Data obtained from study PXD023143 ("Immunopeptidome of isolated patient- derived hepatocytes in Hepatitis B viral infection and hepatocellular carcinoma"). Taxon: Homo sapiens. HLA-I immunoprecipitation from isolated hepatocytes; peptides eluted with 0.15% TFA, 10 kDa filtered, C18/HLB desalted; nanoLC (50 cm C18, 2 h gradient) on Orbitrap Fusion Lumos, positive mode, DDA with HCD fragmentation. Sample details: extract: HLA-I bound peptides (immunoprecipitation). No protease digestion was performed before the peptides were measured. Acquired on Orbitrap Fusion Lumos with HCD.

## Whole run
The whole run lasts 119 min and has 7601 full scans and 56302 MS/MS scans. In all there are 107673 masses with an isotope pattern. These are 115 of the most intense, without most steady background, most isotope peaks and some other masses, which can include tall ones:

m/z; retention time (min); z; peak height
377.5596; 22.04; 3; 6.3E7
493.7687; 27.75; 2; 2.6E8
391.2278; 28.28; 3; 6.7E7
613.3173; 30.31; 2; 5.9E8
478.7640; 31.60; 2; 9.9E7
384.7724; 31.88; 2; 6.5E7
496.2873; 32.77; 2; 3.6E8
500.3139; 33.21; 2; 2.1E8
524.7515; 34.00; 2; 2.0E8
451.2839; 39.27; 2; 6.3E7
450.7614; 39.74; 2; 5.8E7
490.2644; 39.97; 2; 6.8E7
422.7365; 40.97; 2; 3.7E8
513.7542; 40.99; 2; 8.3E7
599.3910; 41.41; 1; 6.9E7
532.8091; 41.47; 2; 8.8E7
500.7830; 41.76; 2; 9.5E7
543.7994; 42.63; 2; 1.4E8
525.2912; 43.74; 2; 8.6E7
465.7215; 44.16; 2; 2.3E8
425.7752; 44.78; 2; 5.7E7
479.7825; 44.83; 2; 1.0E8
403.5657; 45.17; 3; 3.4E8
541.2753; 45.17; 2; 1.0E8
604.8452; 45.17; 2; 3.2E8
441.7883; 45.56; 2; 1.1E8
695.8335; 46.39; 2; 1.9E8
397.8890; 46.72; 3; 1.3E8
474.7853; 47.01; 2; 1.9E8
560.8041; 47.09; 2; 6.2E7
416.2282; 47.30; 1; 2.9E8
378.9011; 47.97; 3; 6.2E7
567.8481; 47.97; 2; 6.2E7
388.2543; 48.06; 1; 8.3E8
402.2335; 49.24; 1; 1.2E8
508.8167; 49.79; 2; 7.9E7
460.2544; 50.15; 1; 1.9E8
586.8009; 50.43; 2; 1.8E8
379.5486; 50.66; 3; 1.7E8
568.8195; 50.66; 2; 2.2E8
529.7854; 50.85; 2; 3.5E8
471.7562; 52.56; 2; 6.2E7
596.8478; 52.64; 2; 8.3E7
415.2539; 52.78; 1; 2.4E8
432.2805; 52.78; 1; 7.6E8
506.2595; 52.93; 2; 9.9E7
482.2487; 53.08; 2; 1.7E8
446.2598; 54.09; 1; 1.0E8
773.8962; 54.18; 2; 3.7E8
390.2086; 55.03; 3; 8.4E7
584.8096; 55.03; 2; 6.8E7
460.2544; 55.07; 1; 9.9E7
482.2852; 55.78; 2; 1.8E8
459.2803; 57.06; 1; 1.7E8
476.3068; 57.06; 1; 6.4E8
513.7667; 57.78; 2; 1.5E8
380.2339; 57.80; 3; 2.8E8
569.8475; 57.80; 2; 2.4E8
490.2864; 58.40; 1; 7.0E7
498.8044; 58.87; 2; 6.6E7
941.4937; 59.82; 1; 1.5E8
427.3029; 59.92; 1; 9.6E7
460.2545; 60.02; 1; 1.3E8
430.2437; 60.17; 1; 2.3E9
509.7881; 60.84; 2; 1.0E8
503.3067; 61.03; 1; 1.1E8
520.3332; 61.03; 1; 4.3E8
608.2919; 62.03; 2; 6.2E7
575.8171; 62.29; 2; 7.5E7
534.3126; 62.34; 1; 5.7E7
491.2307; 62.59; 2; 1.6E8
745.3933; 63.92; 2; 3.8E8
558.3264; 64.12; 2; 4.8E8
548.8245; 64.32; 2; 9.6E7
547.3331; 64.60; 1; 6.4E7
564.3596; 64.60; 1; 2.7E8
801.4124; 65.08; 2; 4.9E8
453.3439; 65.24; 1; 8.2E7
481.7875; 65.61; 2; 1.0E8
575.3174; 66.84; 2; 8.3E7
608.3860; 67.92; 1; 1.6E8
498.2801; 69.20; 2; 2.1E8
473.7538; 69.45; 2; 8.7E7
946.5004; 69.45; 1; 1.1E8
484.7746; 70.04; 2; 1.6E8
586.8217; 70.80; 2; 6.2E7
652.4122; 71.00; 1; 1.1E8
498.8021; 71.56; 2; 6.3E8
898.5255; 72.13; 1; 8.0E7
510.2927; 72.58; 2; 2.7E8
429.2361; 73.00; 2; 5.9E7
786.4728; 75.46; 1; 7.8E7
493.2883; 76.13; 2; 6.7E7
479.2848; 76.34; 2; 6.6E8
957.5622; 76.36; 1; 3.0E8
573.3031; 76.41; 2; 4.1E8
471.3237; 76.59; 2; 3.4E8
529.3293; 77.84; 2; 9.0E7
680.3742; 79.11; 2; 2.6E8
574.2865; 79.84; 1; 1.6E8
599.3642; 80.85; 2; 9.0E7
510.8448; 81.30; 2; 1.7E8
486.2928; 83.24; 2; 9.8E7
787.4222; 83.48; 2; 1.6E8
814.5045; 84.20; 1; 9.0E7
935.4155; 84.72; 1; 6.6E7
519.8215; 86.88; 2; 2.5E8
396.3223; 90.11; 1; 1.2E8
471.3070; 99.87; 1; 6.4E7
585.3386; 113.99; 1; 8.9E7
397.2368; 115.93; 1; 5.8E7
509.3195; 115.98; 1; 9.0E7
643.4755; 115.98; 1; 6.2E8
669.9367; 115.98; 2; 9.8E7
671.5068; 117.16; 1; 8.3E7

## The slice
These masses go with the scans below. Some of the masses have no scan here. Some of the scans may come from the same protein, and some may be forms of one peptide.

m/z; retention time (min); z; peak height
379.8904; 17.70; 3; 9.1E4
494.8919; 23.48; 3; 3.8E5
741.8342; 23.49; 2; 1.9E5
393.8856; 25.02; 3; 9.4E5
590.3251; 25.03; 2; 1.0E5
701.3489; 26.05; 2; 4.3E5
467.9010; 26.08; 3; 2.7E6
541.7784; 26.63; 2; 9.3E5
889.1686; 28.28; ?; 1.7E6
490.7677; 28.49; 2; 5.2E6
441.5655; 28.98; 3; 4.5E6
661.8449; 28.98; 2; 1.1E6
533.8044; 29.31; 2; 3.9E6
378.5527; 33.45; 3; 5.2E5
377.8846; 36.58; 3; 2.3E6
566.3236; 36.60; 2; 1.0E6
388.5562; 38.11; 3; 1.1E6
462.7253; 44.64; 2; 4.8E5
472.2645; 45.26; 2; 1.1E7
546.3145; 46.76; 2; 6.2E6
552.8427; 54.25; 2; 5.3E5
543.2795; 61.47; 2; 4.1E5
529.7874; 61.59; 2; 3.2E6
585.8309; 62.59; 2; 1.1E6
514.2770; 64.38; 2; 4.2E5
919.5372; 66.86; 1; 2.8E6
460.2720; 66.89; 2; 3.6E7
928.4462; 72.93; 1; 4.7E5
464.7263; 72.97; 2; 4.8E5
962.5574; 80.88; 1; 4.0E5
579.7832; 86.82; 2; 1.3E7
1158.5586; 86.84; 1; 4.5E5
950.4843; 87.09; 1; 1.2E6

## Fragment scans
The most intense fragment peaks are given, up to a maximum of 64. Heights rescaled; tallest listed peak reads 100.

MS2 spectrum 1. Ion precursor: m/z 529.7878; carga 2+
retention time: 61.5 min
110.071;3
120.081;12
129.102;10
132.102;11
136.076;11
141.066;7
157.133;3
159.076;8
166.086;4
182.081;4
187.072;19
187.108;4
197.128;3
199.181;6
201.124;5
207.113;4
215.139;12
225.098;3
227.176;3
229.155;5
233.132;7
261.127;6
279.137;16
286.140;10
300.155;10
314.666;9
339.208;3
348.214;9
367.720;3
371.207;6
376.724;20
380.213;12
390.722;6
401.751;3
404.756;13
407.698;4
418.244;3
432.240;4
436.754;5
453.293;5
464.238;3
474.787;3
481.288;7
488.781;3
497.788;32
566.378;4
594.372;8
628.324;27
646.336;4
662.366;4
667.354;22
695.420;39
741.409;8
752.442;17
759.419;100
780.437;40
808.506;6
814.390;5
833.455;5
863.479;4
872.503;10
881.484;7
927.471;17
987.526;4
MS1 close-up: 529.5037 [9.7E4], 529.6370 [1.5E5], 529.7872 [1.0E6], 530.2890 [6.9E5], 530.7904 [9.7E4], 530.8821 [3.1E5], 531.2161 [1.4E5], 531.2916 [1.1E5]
Peptide: ADLPRNIM(+15.99)L, 99%
Source protein: Leucine-rich repeat serine/threonine-protein kinase 2 (LRRK2, Q5S007)
Matched peaks: 132.10: y1 | 279.14: y2 | 662.37: y5 | 759.42: y6 | 380.21: y6^2+ | 872.50: y7 | 436.75: y7^2+ | 987.53: y8 | 187.07: b2 | 300.16: b3 | 667.35: b6 | 780.44: b7 | 390.72: b7^2+ | 927.47: b8 | 464.24: b8^2+ | 215.14: y2-CH4SO | 261.13: y2-H2O | 695.42: y6-CH4SO | 348.21: y6-CH4SO^2+ | 808.51: y7-CH4SO | 404.76: y7-CH4SO^2+ | 863.48: b8-CH4SO | 159.08: a2 | 752.44: a7 | 497.79: precursor-CH4SO^2+ | 481.29: internal-LPRN | 628.32: internal-PRNIM(+15.99)

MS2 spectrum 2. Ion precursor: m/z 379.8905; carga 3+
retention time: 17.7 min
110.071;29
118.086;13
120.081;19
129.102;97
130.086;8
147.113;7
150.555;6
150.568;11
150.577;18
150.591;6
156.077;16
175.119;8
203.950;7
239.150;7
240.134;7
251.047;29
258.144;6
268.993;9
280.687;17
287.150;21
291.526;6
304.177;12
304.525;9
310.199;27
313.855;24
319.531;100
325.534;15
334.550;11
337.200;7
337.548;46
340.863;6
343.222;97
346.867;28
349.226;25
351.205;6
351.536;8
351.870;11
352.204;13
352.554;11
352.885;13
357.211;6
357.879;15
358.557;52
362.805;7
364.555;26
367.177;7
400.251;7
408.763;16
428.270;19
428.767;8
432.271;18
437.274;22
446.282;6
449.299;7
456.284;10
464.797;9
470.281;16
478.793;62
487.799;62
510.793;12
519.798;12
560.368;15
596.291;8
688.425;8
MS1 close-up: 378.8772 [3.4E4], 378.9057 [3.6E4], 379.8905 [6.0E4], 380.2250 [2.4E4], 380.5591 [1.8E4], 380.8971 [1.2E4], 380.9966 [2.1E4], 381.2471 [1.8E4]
Peptide: FRKKQKGM(+15.99)V, 99%
Source protein: Cytosolic beta-glucosidase (GBA3, Q9H227)
Matched peaks: 118.09: y1 | 304.18: b2 | 432.27: b3 | 560.37: b4 | 280.69: b4^2+ | 688.43: b5 | 408.76: b6^2+ | 437.27: b7^2+ | 510.79: b8^2+ | 258.14: y3-CH4SO | 287.15: b2-NH3 | 400.25: b6-NH3^2+ | 428.27: b7-H2O^2+ | 358.56: precursor-CH4SO^3+ | 120.08: imm(F)

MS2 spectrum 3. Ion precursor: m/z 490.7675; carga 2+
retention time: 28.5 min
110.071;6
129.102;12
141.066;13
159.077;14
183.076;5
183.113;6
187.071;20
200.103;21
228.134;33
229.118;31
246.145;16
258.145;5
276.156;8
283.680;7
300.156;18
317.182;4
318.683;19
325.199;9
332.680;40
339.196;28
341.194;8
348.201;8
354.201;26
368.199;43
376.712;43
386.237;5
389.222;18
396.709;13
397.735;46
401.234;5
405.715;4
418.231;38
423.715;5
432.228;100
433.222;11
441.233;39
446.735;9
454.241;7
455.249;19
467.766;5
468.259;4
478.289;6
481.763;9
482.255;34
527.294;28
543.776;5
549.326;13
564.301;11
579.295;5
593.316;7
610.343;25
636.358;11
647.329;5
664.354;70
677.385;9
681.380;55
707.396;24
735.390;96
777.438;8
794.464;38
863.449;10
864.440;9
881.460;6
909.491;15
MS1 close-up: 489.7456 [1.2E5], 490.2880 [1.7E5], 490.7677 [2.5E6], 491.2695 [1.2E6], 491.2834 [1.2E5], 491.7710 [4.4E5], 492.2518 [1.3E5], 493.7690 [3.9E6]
Peptide: ADLARHAQV, 99%
Source protein: Zinc finger protein 579 (ZNF579, Q8NAF0)
Matched peaks: 246.15: y2 | 317.18: y3 | 454.24: y4 | 610.34: y5 | 681.38: y6 | 341.19: y6^2+ | 794.46: y7 | 397.74: y7^2+ | 909.49: y8 | 455.25: y8^2+ | 187.07: b2 | 300.16: b3 | 527.29: b5 | 664.35: b6 | 332.68: b6^2+ | 735.39: b7 | 368.20: b7^2+ | 863.45: b8 | 432.23: b8^2+ | 228.13: y2-H2O | 229.12: y2-NH3 | 593.32: y5-NH3 | 777.44: y7-NH3 | 389.22: y7-NH3^2+ | 446.74: y8-NH3^2+ | 647.33: b6-NH3 | 423.72: b8-NH3^2+ | 159.08: a2 | 636.36: a6 | 707.40: a7 | 481.76: precursor-H2O^2+ | 482.26: precursor-NH3^2+ | 200.10: internal-AQ | 478.29: internal-LARH | 110.07: imm(H)

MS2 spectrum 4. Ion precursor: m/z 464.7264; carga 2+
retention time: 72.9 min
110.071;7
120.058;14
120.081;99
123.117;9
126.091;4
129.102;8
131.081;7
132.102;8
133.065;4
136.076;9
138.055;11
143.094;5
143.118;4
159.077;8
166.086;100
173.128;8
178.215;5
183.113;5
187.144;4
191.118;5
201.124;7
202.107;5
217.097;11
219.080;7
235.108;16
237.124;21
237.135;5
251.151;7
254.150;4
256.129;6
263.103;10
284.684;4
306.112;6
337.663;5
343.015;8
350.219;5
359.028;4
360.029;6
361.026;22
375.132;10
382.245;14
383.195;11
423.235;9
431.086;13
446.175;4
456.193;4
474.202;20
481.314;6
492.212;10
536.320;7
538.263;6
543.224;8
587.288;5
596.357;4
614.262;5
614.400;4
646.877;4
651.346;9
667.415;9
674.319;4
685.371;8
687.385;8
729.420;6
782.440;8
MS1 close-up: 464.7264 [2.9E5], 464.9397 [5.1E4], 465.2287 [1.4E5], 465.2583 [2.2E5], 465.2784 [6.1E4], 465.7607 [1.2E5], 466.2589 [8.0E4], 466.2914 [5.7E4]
Peptide: AM(+15.99)SSVLSAF, 99%
Source protein: Small leucine-rich protein 1 (SMLR1, H3BR10)
Matched peaks: 166.09: y1 | 237.12: y2 | 219.08: b2 | 306.11: b3 | 492.21: b5 | 375.13: b4-H2O | 474.20: b5-H2O | 587.29: b6-H2O | 674.32: b7-H2O | 131.08: internal-SA-CO | 159.08: internal-SA | 173.13: internal-LS-CO | 183.11: internal-LS-H2O | 201.12: internal-LS | 120.08: imm(F)

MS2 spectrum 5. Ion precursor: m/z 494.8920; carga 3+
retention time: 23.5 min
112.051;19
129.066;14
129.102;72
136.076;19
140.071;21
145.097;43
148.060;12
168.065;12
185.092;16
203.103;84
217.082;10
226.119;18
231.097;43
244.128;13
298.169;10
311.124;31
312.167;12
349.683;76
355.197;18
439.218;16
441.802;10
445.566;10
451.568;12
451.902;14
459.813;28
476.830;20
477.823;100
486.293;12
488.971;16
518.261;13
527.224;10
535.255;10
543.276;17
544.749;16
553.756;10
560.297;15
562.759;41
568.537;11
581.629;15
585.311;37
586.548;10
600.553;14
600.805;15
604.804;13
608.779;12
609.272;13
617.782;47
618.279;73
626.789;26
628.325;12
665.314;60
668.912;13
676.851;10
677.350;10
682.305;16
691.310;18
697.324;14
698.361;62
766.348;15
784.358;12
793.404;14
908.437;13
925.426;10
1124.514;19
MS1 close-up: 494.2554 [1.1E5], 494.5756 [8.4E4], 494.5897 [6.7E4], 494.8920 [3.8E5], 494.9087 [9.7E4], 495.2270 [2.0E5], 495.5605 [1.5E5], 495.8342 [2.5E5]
Peptide: TEQSEDKPEKYE, 99%
Source protein: Aquaporin-9 (AQP9, O43315)
Matched peaks: 148.06: y1 | 311.12: y2 | 439.22: y3 | 665.31: y5 | 793.40: y6 | 908.44: y7 | 1124.51: y9 | 562.76: y9^2+ | 626.79: y10^2+ | 691.31: y11^2+ | 231.10: b2 | 553.76: y9-H2O^2+ | 617.78: y10-H2O^2+ | 618.28: y10-NH3^2+ | 682.31: y11-H2O^2+ | 203.10: a2 | 355.20: internal-KPE | 518.26: internal-PEKY | 136.08: imm(Y)

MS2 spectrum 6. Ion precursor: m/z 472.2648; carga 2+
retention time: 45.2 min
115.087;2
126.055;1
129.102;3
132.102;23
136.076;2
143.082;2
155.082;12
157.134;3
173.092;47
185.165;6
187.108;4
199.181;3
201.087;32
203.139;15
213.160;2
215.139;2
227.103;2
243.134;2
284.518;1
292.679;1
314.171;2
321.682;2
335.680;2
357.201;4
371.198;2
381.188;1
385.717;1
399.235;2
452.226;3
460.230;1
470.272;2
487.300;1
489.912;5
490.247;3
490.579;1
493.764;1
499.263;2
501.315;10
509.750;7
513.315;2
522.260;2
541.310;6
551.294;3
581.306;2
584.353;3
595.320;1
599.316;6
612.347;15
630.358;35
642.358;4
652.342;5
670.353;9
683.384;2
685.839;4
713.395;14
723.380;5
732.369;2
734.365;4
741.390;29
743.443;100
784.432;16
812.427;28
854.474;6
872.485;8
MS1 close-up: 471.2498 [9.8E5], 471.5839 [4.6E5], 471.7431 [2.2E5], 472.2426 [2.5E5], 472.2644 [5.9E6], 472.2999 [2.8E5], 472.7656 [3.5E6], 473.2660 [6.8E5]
Peptide: AELERAAAL, 99%
Source protein: Zinc finger protein 579 (ZNF579, Q8NAF0)
Matched peaks: 132.10: y1 | 203.14: y2 | 501.32: y5 | 630.36: y6 | 743.44: y7 | 872.49: y8 | 201.09: b2 | 314.17: b3 | 599.32: b5 | 670.35: b6 | 335.68: b6^2+ | 741.39: b7 | 371.20: b7^2+ | 812.43: b8 | 612.35: y6-H2O | 854.47: y8-H2O | 581.31: b5-H2O | 652.34: b6-H2O | 723.38: b7-H2O | 173.09: a2 | 642.36: a6 | 713.40: a7 | 784.43: a8 | 115.09: internal-AA-CO | 143.08: internal-AA | 215.14: internal-EL-CO | 243.13: internal-EL | 399.24: internal-LER | 470.27: internal-LERA

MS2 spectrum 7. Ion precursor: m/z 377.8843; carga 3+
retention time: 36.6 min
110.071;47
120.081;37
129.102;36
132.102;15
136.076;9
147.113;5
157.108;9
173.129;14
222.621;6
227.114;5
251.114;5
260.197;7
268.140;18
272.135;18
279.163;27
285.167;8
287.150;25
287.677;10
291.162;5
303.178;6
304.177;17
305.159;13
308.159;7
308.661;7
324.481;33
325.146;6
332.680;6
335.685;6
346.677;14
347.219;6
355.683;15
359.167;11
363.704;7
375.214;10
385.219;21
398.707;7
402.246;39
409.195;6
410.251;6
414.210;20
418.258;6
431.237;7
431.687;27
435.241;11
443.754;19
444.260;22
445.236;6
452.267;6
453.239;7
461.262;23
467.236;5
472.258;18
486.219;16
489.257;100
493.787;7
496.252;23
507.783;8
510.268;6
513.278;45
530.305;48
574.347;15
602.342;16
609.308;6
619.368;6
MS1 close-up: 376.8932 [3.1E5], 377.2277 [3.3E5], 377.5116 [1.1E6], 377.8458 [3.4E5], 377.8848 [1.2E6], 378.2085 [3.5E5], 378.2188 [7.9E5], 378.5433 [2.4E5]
Peptide: FRANLQRQV, 99%
Source protein: Myosin light chain kinase, smooth muscle (MYLK, Q15746)
Matched peaks: 402.25: y3 | 530.31: y4 | 304.18: b2 | 375.21: b3 | 489.26: b4 | 602.34: b5 | 443.75: b7^2+ | 507.78: b8^2+ | 385.22: y3-NH3 | 513.28: y4-NH3 | 287.15: b2-NH3 | 435.24: b7-NH3^2+ | 347.22: a3 | 461.26: a4 | 574.35: a5 | 120.08: imm(F)

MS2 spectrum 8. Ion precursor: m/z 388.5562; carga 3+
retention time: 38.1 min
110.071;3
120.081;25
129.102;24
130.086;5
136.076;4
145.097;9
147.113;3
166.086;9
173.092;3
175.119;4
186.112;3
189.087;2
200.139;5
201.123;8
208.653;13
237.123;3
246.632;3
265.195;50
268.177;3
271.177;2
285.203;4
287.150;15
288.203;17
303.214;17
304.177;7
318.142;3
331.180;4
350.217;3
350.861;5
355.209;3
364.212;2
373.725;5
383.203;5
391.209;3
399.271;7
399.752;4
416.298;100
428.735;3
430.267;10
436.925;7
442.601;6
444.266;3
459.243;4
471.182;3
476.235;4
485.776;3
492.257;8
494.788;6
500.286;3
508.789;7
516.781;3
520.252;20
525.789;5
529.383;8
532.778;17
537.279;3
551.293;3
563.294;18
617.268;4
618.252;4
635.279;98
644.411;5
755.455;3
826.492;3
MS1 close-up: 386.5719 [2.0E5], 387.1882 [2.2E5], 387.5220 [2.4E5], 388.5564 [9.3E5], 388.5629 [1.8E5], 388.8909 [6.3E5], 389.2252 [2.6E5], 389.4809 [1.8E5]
Peptide: FRSEDIKRL, 99%
Source protein: Conserved oligomeric Golgi complex subunit 4 (COG4, Q9H9E3)
Matched peaks: 288.20: y2 | 416.30: y3 | 208.65: y3^2+ | 529.38: y4 | 265.20: y4^2+ | 644.41: y5 | 304.18: b2 | 391.21: b3 | 520.25: b4 | 635.28: b5 | 318.14: b5^2+ | 516.78: b8^2+ | 271.18: y2-NH3 | 399.27: y3-NH3 | 200.14: y3-NH3^2+ | 500.29: y8-NH3^2+ | 287.15: b2-NH3 | 617.27: b5-H2O | 618.25: b5-NH3 | 492.26: a4 | 285.20: internal-KR | 120.08: imm(F)

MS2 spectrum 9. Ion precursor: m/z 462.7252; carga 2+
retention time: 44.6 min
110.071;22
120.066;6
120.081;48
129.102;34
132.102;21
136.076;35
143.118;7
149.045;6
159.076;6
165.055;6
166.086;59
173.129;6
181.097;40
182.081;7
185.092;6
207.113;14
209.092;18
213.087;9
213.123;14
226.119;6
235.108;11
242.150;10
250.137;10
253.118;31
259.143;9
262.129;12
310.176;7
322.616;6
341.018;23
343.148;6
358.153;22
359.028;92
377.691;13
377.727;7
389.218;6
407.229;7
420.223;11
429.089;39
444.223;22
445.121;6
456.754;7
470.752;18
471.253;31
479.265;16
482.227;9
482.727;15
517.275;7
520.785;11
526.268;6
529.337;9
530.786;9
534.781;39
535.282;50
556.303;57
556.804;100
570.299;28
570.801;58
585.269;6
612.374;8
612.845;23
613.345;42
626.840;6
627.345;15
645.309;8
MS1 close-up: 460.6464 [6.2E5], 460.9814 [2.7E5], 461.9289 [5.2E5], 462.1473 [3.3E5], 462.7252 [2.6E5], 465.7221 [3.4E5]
Peptide: LQNSSAASF, 90%
Source protein: Ubiquitin-conjugating enzyme E2 J1 (UBE2J1, Q9Y385)
Matched peaks: 166.09: y1 | 253.12: y2 | 482.23: y5 | 242.15: b2 | 235.11: y2-H2O | 120.08: imm(F)

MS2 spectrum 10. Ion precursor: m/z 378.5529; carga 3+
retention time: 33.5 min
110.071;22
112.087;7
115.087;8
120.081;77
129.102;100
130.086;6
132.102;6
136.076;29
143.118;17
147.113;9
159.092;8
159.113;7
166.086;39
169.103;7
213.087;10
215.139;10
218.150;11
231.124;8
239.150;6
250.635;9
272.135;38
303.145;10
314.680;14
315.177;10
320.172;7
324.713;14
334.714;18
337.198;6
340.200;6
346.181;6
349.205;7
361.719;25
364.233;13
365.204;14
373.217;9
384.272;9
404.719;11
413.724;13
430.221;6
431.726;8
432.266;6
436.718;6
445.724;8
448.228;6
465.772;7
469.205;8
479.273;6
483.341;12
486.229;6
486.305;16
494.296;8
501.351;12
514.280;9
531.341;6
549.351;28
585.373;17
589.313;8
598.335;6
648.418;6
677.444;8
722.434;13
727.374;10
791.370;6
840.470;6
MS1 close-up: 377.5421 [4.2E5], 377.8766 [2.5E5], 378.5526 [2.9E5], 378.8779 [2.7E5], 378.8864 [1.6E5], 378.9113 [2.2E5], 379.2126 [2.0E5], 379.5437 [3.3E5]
Peptide: KQNDVRVKF, 99%
Source protein: Mitogen-activated protein kinase kinase kinase 2 (MAP3K2, Q9Y2U5)
Matched peaks: 166.09: y1 | 549.35: y4 | 648.42: y5 | 324.71: y5^2+ | 486.23: b4 | 840.47: b7 | 531.34: y4-H2O | 373.22: y6-H2O^2+ | 239.15: b2-H2O | 120.08: b2-H2O^2+ | 469.21: b4-NH3 | 384.27: internal-RVK | 483.34: internal-VRVK | 112.09: imm(R-NH3)

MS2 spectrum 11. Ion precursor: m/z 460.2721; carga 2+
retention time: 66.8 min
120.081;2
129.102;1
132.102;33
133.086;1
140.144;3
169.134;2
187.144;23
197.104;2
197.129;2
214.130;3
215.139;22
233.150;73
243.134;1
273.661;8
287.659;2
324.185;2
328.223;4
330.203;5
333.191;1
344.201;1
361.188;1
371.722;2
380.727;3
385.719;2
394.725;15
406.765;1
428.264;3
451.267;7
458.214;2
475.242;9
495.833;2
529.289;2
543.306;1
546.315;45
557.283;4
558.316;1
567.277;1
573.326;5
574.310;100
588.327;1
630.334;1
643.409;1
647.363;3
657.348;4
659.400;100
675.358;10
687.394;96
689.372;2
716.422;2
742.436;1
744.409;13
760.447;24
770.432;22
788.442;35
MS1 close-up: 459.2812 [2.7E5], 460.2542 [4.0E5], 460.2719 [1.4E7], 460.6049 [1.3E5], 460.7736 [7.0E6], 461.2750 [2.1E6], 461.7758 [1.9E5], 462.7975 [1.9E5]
Peptide: GRFGGVITI, 98%
Source protein: Aquaporin-9 (AQP9, O43315)
Matched peaks: 132.10: y1 | 233.15: y2 | 214.13: b2 | 475.24: b5 | 574.31: b6 | 287.66: b6^2+ | 687.39: b7 | 344.20: b7^2+ | 788.44: b8 | 394.73: b8^2+ | 215.14: y2-H2O | 328.22: y3-H2O | 197.10: b2-NH3 | 458.21: b5-NH3 | 557.28: b6-NH3 | 770.43: b8-H2O | 385.72: b8-H2O^2+ | 546.32: a6 | 659.40: a7 | 760.45: a8 | 451.27: precursor-H2O^2+ | 361.19: internal-FGGV | 120.08: imm(F)

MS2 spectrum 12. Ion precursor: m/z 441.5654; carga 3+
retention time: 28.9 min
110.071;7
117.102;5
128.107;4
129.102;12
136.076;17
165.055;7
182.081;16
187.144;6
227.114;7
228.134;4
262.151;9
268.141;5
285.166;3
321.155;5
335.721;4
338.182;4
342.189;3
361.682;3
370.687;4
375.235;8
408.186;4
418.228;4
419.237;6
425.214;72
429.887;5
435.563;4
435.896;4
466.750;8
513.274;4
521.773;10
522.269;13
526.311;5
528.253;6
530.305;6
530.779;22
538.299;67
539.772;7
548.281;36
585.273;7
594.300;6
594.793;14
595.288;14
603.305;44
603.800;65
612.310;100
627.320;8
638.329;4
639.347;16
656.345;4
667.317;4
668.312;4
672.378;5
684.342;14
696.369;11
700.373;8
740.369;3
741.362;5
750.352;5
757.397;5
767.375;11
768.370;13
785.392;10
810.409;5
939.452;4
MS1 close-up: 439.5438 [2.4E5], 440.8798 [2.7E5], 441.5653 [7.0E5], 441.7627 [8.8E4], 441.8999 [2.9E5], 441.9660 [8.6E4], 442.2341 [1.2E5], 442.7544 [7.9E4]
Peptide: VQRENGTISRY, 99%
Source protein: Alpha-1-acid glycoprotein 1 (ORM1, P02763)
Matched peaks: 182.08: y1 | 338.18: y2 | 425.21: y3 | 538.30: y4 | 639.35: y5 | 696.37: y6 | 810.41: y7 | 939.45: y8 | 548.28: y9^2+ | 612.31: y10^2+ | 228.13: b2 | 513.27: b4 | 627.32: b5 | 684.34: b6 | 785.39: b7 | 321.16: y2-NH3 | 408.19: y3-NH3 | 539.77: y9-NH3^2+ | 603.31: y10-H2O^2+ | 603.80: y10-NH3^2+ | 667.32: b6-NH3 | 767.38: b7-H2O | 768.37: b7-NH3 | 656.35: a6 | 757.40: a7 | 435.56: precursor-H2O^3+ | 285.17: internal-QR | 528.25: internal-QREN | 136.08: imm(Y) | 435.90: precursor-H2O^3+ 13C

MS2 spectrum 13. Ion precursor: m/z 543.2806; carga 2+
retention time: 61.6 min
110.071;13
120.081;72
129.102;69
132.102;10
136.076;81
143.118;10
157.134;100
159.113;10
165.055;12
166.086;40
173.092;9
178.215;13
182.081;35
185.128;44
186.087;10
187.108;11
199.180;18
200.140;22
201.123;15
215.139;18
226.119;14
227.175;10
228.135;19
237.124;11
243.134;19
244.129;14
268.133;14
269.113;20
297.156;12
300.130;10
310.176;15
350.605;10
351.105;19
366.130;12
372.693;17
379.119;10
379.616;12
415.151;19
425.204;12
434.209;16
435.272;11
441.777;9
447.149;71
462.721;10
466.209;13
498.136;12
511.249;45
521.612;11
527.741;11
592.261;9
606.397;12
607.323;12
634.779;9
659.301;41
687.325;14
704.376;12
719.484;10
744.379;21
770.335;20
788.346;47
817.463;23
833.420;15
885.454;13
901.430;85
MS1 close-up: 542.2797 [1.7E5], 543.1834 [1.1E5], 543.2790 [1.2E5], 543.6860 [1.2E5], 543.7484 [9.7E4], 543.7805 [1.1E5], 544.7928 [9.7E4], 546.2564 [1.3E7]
Peptide: AIIESFDKY, 99%
Source protein: Cytosolic beta-glucosidase (GBA3, Q9H227)
Matched peaks: 182.08: y1 | 310.18: y2 | 425.20: y3 | 659.30: y5 | 788.35: y6 | 901.43: y7 | 185.13: b2 | 770.34: y6-H2O | 157.13: a2 | 120.08: imm(F) | 136.08: imm(Y)

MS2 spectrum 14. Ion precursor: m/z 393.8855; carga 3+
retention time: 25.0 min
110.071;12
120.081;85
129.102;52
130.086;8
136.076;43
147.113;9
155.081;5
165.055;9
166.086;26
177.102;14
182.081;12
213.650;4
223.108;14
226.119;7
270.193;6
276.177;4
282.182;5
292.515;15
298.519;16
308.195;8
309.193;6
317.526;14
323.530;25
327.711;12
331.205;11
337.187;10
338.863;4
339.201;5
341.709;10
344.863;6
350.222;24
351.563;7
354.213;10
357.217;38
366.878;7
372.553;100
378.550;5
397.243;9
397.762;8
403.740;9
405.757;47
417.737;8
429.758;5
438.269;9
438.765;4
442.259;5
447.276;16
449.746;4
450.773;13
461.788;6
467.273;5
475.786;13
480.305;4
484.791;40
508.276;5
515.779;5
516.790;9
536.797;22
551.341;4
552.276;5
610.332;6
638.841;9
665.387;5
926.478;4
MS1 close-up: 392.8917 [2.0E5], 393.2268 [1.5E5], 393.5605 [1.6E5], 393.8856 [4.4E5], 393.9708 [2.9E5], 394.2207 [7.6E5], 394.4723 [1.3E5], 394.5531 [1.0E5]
Peptide: RLRAANKM(+15.99)GF, 99%
Source protein: Fibronectin type-III domain-containing protein 3A (FNDC3A, Q9Y2H6)
Matched peaks: 166.09: y1 | 223.11: y2 | 270.19: b2 | 213.65: b3^2+ | 341.71: b6^2+ | 405.76: b7^2+ | 480.31: b4-NH3 | 551.34: b5-NH3 | 276.18: b5-NH3^2+ | 665.39: b6-NH3 | 397.24: b7-NH3^2+ | 372.55: precursor-CH4SO^3+ | 120.08: imm(F)

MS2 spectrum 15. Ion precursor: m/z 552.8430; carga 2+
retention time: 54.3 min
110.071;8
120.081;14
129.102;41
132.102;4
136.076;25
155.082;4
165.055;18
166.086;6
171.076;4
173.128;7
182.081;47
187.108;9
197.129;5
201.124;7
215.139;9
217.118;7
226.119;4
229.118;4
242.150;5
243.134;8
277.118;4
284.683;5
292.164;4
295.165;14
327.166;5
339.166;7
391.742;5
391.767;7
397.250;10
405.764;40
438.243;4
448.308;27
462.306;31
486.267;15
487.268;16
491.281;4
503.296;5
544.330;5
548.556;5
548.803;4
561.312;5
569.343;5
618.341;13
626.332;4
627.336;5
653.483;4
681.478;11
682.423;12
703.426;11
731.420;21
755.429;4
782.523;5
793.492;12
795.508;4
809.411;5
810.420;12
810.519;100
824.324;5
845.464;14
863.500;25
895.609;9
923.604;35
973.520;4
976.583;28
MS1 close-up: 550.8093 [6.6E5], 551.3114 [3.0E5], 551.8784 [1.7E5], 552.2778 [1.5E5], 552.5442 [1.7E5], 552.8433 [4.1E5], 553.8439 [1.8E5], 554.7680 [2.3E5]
Peptide: KLARIVEIY, 98%
Source protein: GTP cyclohydrolase 1 (GCH1, P30793)
Matched peaks: 182.08: y1 | 295.17: y2 | 863.50: y7 | 976.58: y8 | 681.48: b6 | 810.52: b7 | 405.76: b7^2+ | 923.60: b8 | 462.31: b8^2+ | 793.49: b7-NH3 | 397.25: b7-NH3^2+ | 653.48: a6 | 782.52: a7 | 895.61: a8 | 544.33: precursor-NH3^2+ | 201.12: internal-VE-CO | 215.14: internal-EI-CO | 229.12: internal-VE | 243.13: internal-EI | 136.08: imm(Y)

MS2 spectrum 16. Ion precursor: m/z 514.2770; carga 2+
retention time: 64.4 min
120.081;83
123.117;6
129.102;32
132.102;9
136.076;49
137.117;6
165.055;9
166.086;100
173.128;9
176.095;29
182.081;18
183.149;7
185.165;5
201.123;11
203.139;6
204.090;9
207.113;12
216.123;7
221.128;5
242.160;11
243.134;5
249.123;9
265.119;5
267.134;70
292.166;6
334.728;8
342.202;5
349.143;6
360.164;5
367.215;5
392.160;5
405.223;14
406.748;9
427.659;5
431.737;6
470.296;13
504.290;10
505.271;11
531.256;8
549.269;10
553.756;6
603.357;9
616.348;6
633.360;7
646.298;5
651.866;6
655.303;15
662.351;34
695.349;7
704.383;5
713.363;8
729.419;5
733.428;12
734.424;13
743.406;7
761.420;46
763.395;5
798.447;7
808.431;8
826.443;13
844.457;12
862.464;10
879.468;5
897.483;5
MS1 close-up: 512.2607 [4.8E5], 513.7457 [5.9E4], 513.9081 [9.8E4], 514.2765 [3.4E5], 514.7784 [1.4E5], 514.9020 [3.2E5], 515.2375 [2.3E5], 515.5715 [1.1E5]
Peptide: GAYKELVTF, 99%
Source protein: Protein timeless homolog (TIMELESS, Q9UNS1)
Matched peaks: 166.09: y1 | 267.13: y2 | 549.27: b5 | 662.35: b6 | 761.42: b7 | 862.46: b8 | 431.74: b8^2+ | 249.12: y2-H2O | 531.26: b5-H2O | 743.41: b7-H2O | 844.46: b8-H2O | 733.43: a7 | 505.27: precursor-H2O^2+ | 173.13: internal-VT-CO | 201.12: internal-VT | 243.13: internal-EL | 292.17: internal-YK | 342.20: internal-ELV | 470.30: internal-KELV | 120.08: imm(F) | 136.08: imm(Y)

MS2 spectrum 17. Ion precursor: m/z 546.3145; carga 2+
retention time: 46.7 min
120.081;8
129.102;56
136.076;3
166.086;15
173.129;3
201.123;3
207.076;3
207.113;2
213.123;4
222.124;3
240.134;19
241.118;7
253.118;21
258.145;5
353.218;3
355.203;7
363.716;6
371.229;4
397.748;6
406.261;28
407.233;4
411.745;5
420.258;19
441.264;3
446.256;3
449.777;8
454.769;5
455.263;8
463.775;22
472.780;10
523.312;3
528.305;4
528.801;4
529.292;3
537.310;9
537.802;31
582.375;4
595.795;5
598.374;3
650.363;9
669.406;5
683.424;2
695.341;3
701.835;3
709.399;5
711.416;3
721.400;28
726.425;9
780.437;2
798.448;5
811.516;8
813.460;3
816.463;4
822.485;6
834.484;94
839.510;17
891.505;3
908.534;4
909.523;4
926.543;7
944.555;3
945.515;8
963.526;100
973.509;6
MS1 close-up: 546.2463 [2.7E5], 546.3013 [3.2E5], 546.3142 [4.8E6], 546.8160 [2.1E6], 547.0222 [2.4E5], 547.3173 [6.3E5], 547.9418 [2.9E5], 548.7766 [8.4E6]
Peptide: KELARQISF, 99%
Source protein: Ubiquitin-conjugating enzyme E2 J1 (UBE2J1, Q9Y385)
Matched peaks: 166.09: y1 | 253.12: y2 | 650.36: y5 | 721.40: y6 | 834.48: y7 | 963.53: y8 | 258.15: b2 | 371.23: b3 | 598.37: b5 | 726.43: b6 | 363.72: b6^2+ | 839.51: b7 | 420.26: b7^2+ | 926.54: b8 | 463.78: b8^2+ | 945.52: y8-H2O | 240.13: b2-H2O | 241.12: b2-NH3 | 353.22: b3-H2O | 213.12: b4-NH3^2+ | 709.40: b6-NH3 | 355.20: b6-NH3^2+ | 822.49: b7-NH3 | 411.75: b7-NH3^2+ | 908.53: b8-H2O | 909.52: b8-NH3 | 454.77: b8-H2O^2+ | 455.26: b8-NH3^2+ | 811.52: a7 | 537.31: precursor-H2O^2+ | 537.80: precursor-NH3^2+ | 173.13: internal-IS-CO | 201.12: internal-IS | 120.08: imm(F)

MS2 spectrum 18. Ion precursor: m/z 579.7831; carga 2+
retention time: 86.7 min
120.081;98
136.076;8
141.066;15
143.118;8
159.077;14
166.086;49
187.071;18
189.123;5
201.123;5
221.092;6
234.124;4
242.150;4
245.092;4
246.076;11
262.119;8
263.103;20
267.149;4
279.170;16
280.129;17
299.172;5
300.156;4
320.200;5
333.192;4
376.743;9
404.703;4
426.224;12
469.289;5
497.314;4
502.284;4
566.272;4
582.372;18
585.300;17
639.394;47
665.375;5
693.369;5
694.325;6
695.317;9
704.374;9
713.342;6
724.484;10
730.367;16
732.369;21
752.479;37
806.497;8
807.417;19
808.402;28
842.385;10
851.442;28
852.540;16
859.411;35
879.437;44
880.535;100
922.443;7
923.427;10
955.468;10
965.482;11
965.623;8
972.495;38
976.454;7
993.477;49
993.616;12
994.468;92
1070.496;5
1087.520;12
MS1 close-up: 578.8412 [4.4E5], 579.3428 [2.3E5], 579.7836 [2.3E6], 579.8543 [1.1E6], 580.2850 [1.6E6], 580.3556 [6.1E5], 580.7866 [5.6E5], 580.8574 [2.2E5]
Peptide: ADLERFFNF, 99%
Source protein: Protein FAM110A (FAM110A, Q9BQ89)
Matched peaks: 166.09: y1 | 280.13: y2 | 730.37: y5 | 859.41: y6 | 972.50: y7 | 1087.52: y8 | 187.07: b2 | 300.16: b3 | 585.30: b5 | 732.37: b6 | 879.44: b7 | 993.48: b8 | 262.12: y2-H2O | 263.10: y2-NH3 | 713.34: y5-NH3 | 842.39: y6-NH3 | 955.47: y7-NH3 | 1070.50: y8-NH3 | 976.45: b8-NH3 | 159.08: a2 | 704.37: a6 | 851.44: a7 | 965.48: a8 | 120.08: imm(F)

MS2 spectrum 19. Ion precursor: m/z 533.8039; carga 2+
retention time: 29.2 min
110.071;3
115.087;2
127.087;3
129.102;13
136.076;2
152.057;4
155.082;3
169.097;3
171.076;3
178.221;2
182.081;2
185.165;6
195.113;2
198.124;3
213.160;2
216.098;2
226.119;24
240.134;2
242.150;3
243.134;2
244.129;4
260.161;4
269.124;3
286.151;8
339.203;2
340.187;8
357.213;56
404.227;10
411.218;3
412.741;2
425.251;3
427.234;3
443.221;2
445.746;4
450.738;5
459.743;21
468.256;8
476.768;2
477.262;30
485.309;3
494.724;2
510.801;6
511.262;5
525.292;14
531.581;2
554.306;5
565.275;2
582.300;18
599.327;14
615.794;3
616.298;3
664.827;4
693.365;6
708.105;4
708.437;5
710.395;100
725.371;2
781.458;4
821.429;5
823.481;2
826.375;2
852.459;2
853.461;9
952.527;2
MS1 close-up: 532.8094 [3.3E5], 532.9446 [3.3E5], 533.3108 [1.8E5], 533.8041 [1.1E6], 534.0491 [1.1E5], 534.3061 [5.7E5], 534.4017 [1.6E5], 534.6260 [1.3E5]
Peptide: REPQAKPQL, 99%
Source protein: Nuclear mitotic apparatus protein 1 (NUMA1, Q14980)
Matched peaks: 260.16: y2 | 357.21: y3 | 485.31: y4 | 781.46: y7 | 286.15: b2 | 511.26: b4 | 582.30: b5 | 710.40: b6 | 404.23: b7^2+ | 468.26: b8^2+ | 242.15: y2-H2O | 243.13: y2-NH3 | 339.20: y3-H2O | 340.19: y3-NH3 | 269.12: b2-NH3 | 565.28: b5-NH3 | 693.37: b6-NH3 | 459.74: b8-NH3^2+ | 554.31: a5 | 525.29: precursor-NH3^2+ | 198.12: internal-PQ-CO | 226.12: internal-PQ | 425.25: internal-PQAK

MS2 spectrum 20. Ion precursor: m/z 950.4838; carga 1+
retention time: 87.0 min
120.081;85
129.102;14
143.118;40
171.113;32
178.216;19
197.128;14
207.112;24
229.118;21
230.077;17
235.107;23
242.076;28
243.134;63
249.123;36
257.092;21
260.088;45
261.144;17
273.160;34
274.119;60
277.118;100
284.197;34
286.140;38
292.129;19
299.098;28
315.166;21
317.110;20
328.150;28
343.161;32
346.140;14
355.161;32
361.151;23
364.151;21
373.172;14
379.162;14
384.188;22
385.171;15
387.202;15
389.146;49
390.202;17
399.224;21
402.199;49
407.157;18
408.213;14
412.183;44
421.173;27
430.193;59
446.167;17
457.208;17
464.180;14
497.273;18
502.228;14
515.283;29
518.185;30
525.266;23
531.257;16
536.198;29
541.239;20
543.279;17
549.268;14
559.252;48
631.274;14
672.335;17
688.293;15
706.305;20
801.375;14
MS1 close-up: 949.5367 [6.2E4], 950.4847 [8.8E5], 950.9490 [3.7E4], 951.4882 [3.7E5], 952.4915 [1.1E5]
Peptide: GLIDGSFEI, 90%
Source protein: Solute carrier organic anion transporter family member 1B3 (SLCO1B3, Q9NPD5) (or a close relative)
Matched peaks: 261.14: y2 | 408.21: y3 | 171.11: b2 | 284.20: b3 | 399.22: b4 | 543.28: b6 | 243.13: y2-H2O | 390.20: y3-H2O | 525.27: b6-H2O | 672.34: b7-H2O | 801.38: b8-H2O | 143.12: a2 | 515.28: a6 | 120.08: imm(F)

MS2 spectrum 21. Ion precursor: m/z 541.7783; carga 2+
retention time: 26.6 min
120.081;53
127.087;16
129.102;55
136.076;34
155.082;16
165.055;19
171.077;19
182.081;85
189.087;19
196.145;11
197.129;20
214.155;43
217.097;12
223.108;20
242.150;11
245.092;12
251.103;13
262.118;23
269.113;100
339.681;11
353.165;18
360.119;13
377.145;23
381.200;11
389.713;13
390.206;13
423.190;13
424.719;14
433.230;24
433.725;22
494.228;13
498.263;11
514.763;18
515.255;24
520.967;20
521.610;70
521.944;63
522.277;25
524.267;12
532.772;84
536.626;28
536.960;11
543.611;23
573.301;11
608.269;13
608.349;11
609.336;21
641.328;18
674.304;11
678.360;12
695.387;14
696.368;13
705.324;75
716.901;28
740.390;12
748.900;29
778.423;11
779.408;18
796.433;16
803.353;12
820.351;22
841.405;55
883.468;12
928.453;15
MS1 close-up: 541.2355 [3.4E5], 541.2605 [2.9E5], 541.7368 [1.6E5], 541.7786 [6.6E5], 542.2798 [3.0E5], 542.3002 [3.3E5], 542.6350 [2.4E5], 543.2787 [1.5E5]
Peptide: QIKQQSTSY, 90%
Source protein: Thyroid receptor-interacting protein 11 (TRIP11, Q15643)
Matched peaks: 182.08: y1 | 269.11: y2 | 841.41: y7 | 242.15: b2 | 251.10: y2-H2O | 608.35: b5-H2O | 609.34: b5-NH3 | 695.39: b6-H2O | 696.37: b6-NH3 | 796.43: b7-H2O | 883.47: b8-H2O | 214.16: a2 | 532.77: precursor-H2O^2+ | 136.08: imm(Y)
Probable co-eluting peptide: FNDPNAKEM(+15.99)/2 at m/z 541.24, with 262.12: b2 | 377.15: b3 | 423.19: y3 | 494.23: y4 | 608.27: y5 | 705.32: y6 | 820.35: y7

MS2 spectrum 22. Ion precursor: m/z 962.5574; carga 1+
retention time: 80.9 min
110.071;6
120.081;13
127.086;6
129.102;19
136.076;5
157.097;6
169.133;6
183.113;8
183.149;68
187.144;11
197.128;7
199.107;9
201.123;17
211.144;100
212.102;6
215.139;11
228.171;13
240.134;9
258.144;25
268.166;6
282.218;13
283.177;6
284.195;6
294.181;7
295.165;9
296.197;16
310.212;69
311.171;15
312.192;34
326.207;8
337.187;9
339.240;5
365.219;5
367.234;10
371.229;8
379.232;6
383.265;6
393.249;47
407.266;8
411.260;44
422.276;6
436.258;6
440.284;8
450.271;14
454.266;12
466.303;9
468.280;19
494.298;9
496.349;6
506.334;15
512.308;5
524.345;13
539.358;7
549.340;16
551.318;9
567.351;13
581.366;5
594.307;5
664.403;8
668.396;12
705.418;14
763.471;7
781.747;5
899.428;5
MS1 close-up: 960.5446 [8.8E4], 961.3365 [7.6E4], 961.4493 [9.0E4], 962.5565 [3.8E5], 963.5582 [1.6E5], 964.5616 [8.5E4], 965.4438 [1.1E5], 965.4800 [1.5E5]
Peptide: GVTPIVTLY, 98%
Source protein: Cytosolic beta-glucosidase (GBA3, Q9H227)
Matched peaks: 295.17: y2 | 705.42: y6 | 157.10: b2 | 258.14: b3 | 468.28: b5 | 567.35: b6 | 668.40: b7 | 337.19: b4-H2O | 450.27: b5-H2O | 549.34: b6-H2O | 763.47: b8-H2O | 129.10: a2 | 440.28: a5 | 539.36: a6 | 136.08: imm(Y)

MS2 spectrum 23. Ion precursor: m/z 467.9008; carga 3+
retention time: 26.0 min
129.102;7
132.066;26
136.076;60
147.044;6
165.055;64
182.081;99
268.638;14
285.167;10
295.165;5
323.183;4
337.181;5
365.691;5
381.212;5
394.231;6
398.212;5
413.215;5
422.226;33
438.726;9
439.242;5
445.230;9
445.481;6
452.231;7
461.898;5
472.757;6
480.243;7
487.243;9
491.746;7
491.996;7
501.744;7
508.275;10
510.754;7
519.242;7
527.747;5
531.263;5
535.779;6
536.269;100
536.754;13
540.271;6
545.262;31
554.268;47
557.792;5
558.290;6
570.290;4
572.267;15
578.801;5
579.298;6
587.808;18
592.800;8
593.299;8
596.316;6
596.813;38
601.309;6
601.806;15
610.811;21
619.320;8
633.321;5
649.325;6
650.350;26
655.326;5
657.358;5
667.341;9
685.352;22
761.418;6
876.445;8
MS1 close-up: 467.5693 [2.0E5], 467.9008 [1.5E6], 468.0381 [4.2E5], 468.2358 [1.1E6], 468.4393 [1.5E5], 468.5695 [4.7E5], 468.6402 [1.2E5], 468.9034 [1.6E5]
Peptide: RQHNPKDGSSLY, 99%
Source protein: Small leucine-rich protein 1 (SMLR1, H3BR10)
Matched peaks: 182.08: y1 | 295.17: y2 | 285.17: b2 | 422.23: b3 | 536.27: b4 | 268.64: b4^2+ | 633.32: b5 | 761.42: b6 | 381.21: b6^2+ | 876.45: b7 | 438.73: b7^2+ | 510.75: b9^2+ | 554.27: b10^2+ | 610.81: b11^2+ | 519.24: b4-NH3 | 501.74: b9-H2O^2+ | 545.26: b10-H2O^2+ | 601.81: b11-H2O^2+ | 394.23: a3 | 508.28: a4 | 461.90: precursor-H2O^3+ | 572.27: internal-PKDGSS | 136.08: imm(Y)

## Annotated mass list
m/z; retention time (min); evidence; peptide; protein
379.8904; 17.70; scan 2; FRKKQKGM(+15.99)V; GBA3
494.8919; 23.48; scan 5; TEQSEDKPEKYE; AQP9
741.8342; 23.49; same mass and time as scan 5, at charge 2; TEQSEDKPEKYE; AQP9
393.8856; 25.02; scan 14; RLRAANKM(+15.99)GF; FNDC3A
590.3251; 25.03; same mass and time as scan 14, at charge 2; RLRAANKM(+15.99)GF; FNDC3A
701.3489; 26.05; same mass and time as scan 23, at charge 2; RQHNPKDGSSLY; SMLR1
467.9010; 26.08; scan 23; RQHNPKDGSSLY; SMLR1
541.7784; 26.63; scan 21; QIKQQSTSY; TRIP11
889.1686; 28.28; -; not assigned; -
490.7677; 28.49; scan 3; ADLARHAQV; ZNF579
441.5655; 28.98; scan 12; VQRENGTISRY; ORM1
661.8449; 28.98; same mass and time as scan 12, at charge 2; VQRENGTISRY; ORM1
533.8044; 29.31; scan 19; REPQAKPQL; NUMA1
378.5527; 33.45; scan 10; KQNDVRVKF; MAP3K2
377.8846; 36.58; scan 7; FRANLQRQV; MYLK
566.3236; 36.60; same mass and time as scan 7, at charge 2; FRANLQRQV; MYLK
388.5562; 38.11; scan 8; FRSEDIKRL; COG4
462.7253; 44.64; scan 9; LQNSSAASF; UBE2J1
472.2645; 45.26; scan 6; AELERAAAL; ZNF579
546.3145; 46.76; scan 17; KELARQISF; UBE2J1
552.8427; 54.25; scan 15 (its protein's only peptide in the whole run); KLARIVEIY; GCH1 (rests on one peptide)
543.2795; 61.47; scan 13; AIIESFDKY; GBA3
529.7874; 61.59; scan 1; ADLPRNIM(+15.99)L; LRRK2
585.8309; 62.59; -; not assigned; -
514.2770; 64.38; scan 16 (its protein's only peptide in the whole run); GAYKELVTF; TIMELESS (rests on one peptide)
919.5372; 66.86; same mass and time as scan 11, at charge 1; GRFGGVITI; AQP9
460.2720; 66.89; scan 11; GRFGGVITI; AQP9
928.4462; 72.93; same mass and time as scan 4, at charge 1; AM(+15.99)SSVLSAF; SMLR1
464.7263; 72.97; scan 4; AM(+15.99)SSVLSAF; SMLR1
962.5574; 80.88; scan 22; GVTPIVTLY; GBA3
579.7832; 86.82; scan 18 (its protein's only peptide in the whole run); ADLERFFNF; FAM110A (rests on one peptide)
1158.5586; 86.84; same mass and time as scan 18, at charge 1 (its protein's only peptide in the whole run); ADLERFFNF; FAM110A (rests on one peptide)
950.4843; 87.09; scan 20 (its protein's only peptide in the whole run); GLIDGSFEI; SLCO1B3 (or a close relative) (rests on one peptide)

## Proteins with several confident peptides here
- Scans 2, 13 and 22: 3 peptides of Cytosolic beta-glucosidase (GBA3, Q9H227). These scans cover residues 111-119, 137-145 and 212-220 of its 469 residues.
- Scans 3 and 6: 2 peptides of Zinc finger protein 579 (ZNF579, Q8NAF0). These scans cover residues 425-433 and 465-473 of its 562 residues.
- Scans 4 and 23: 2 peptides of Small leucine-rich protein 1 (SMLR1, H3BR10). These scans cover residues 37-45 and 90-101 of its 107 residues.
- Scans 5 and 11: 2 peptides of Aquaporin-9 (AQP9, O43315). These scans cover residues 52-60 and 279-290 of its 295 residues.
- Scans 9 and 17: 2 peptides of Ubiquitin-conjugating enzyme E2 J1 (UBE2J1, Q9Y385). These scans cover residues 177-185 and 229-237 of its 318 residues.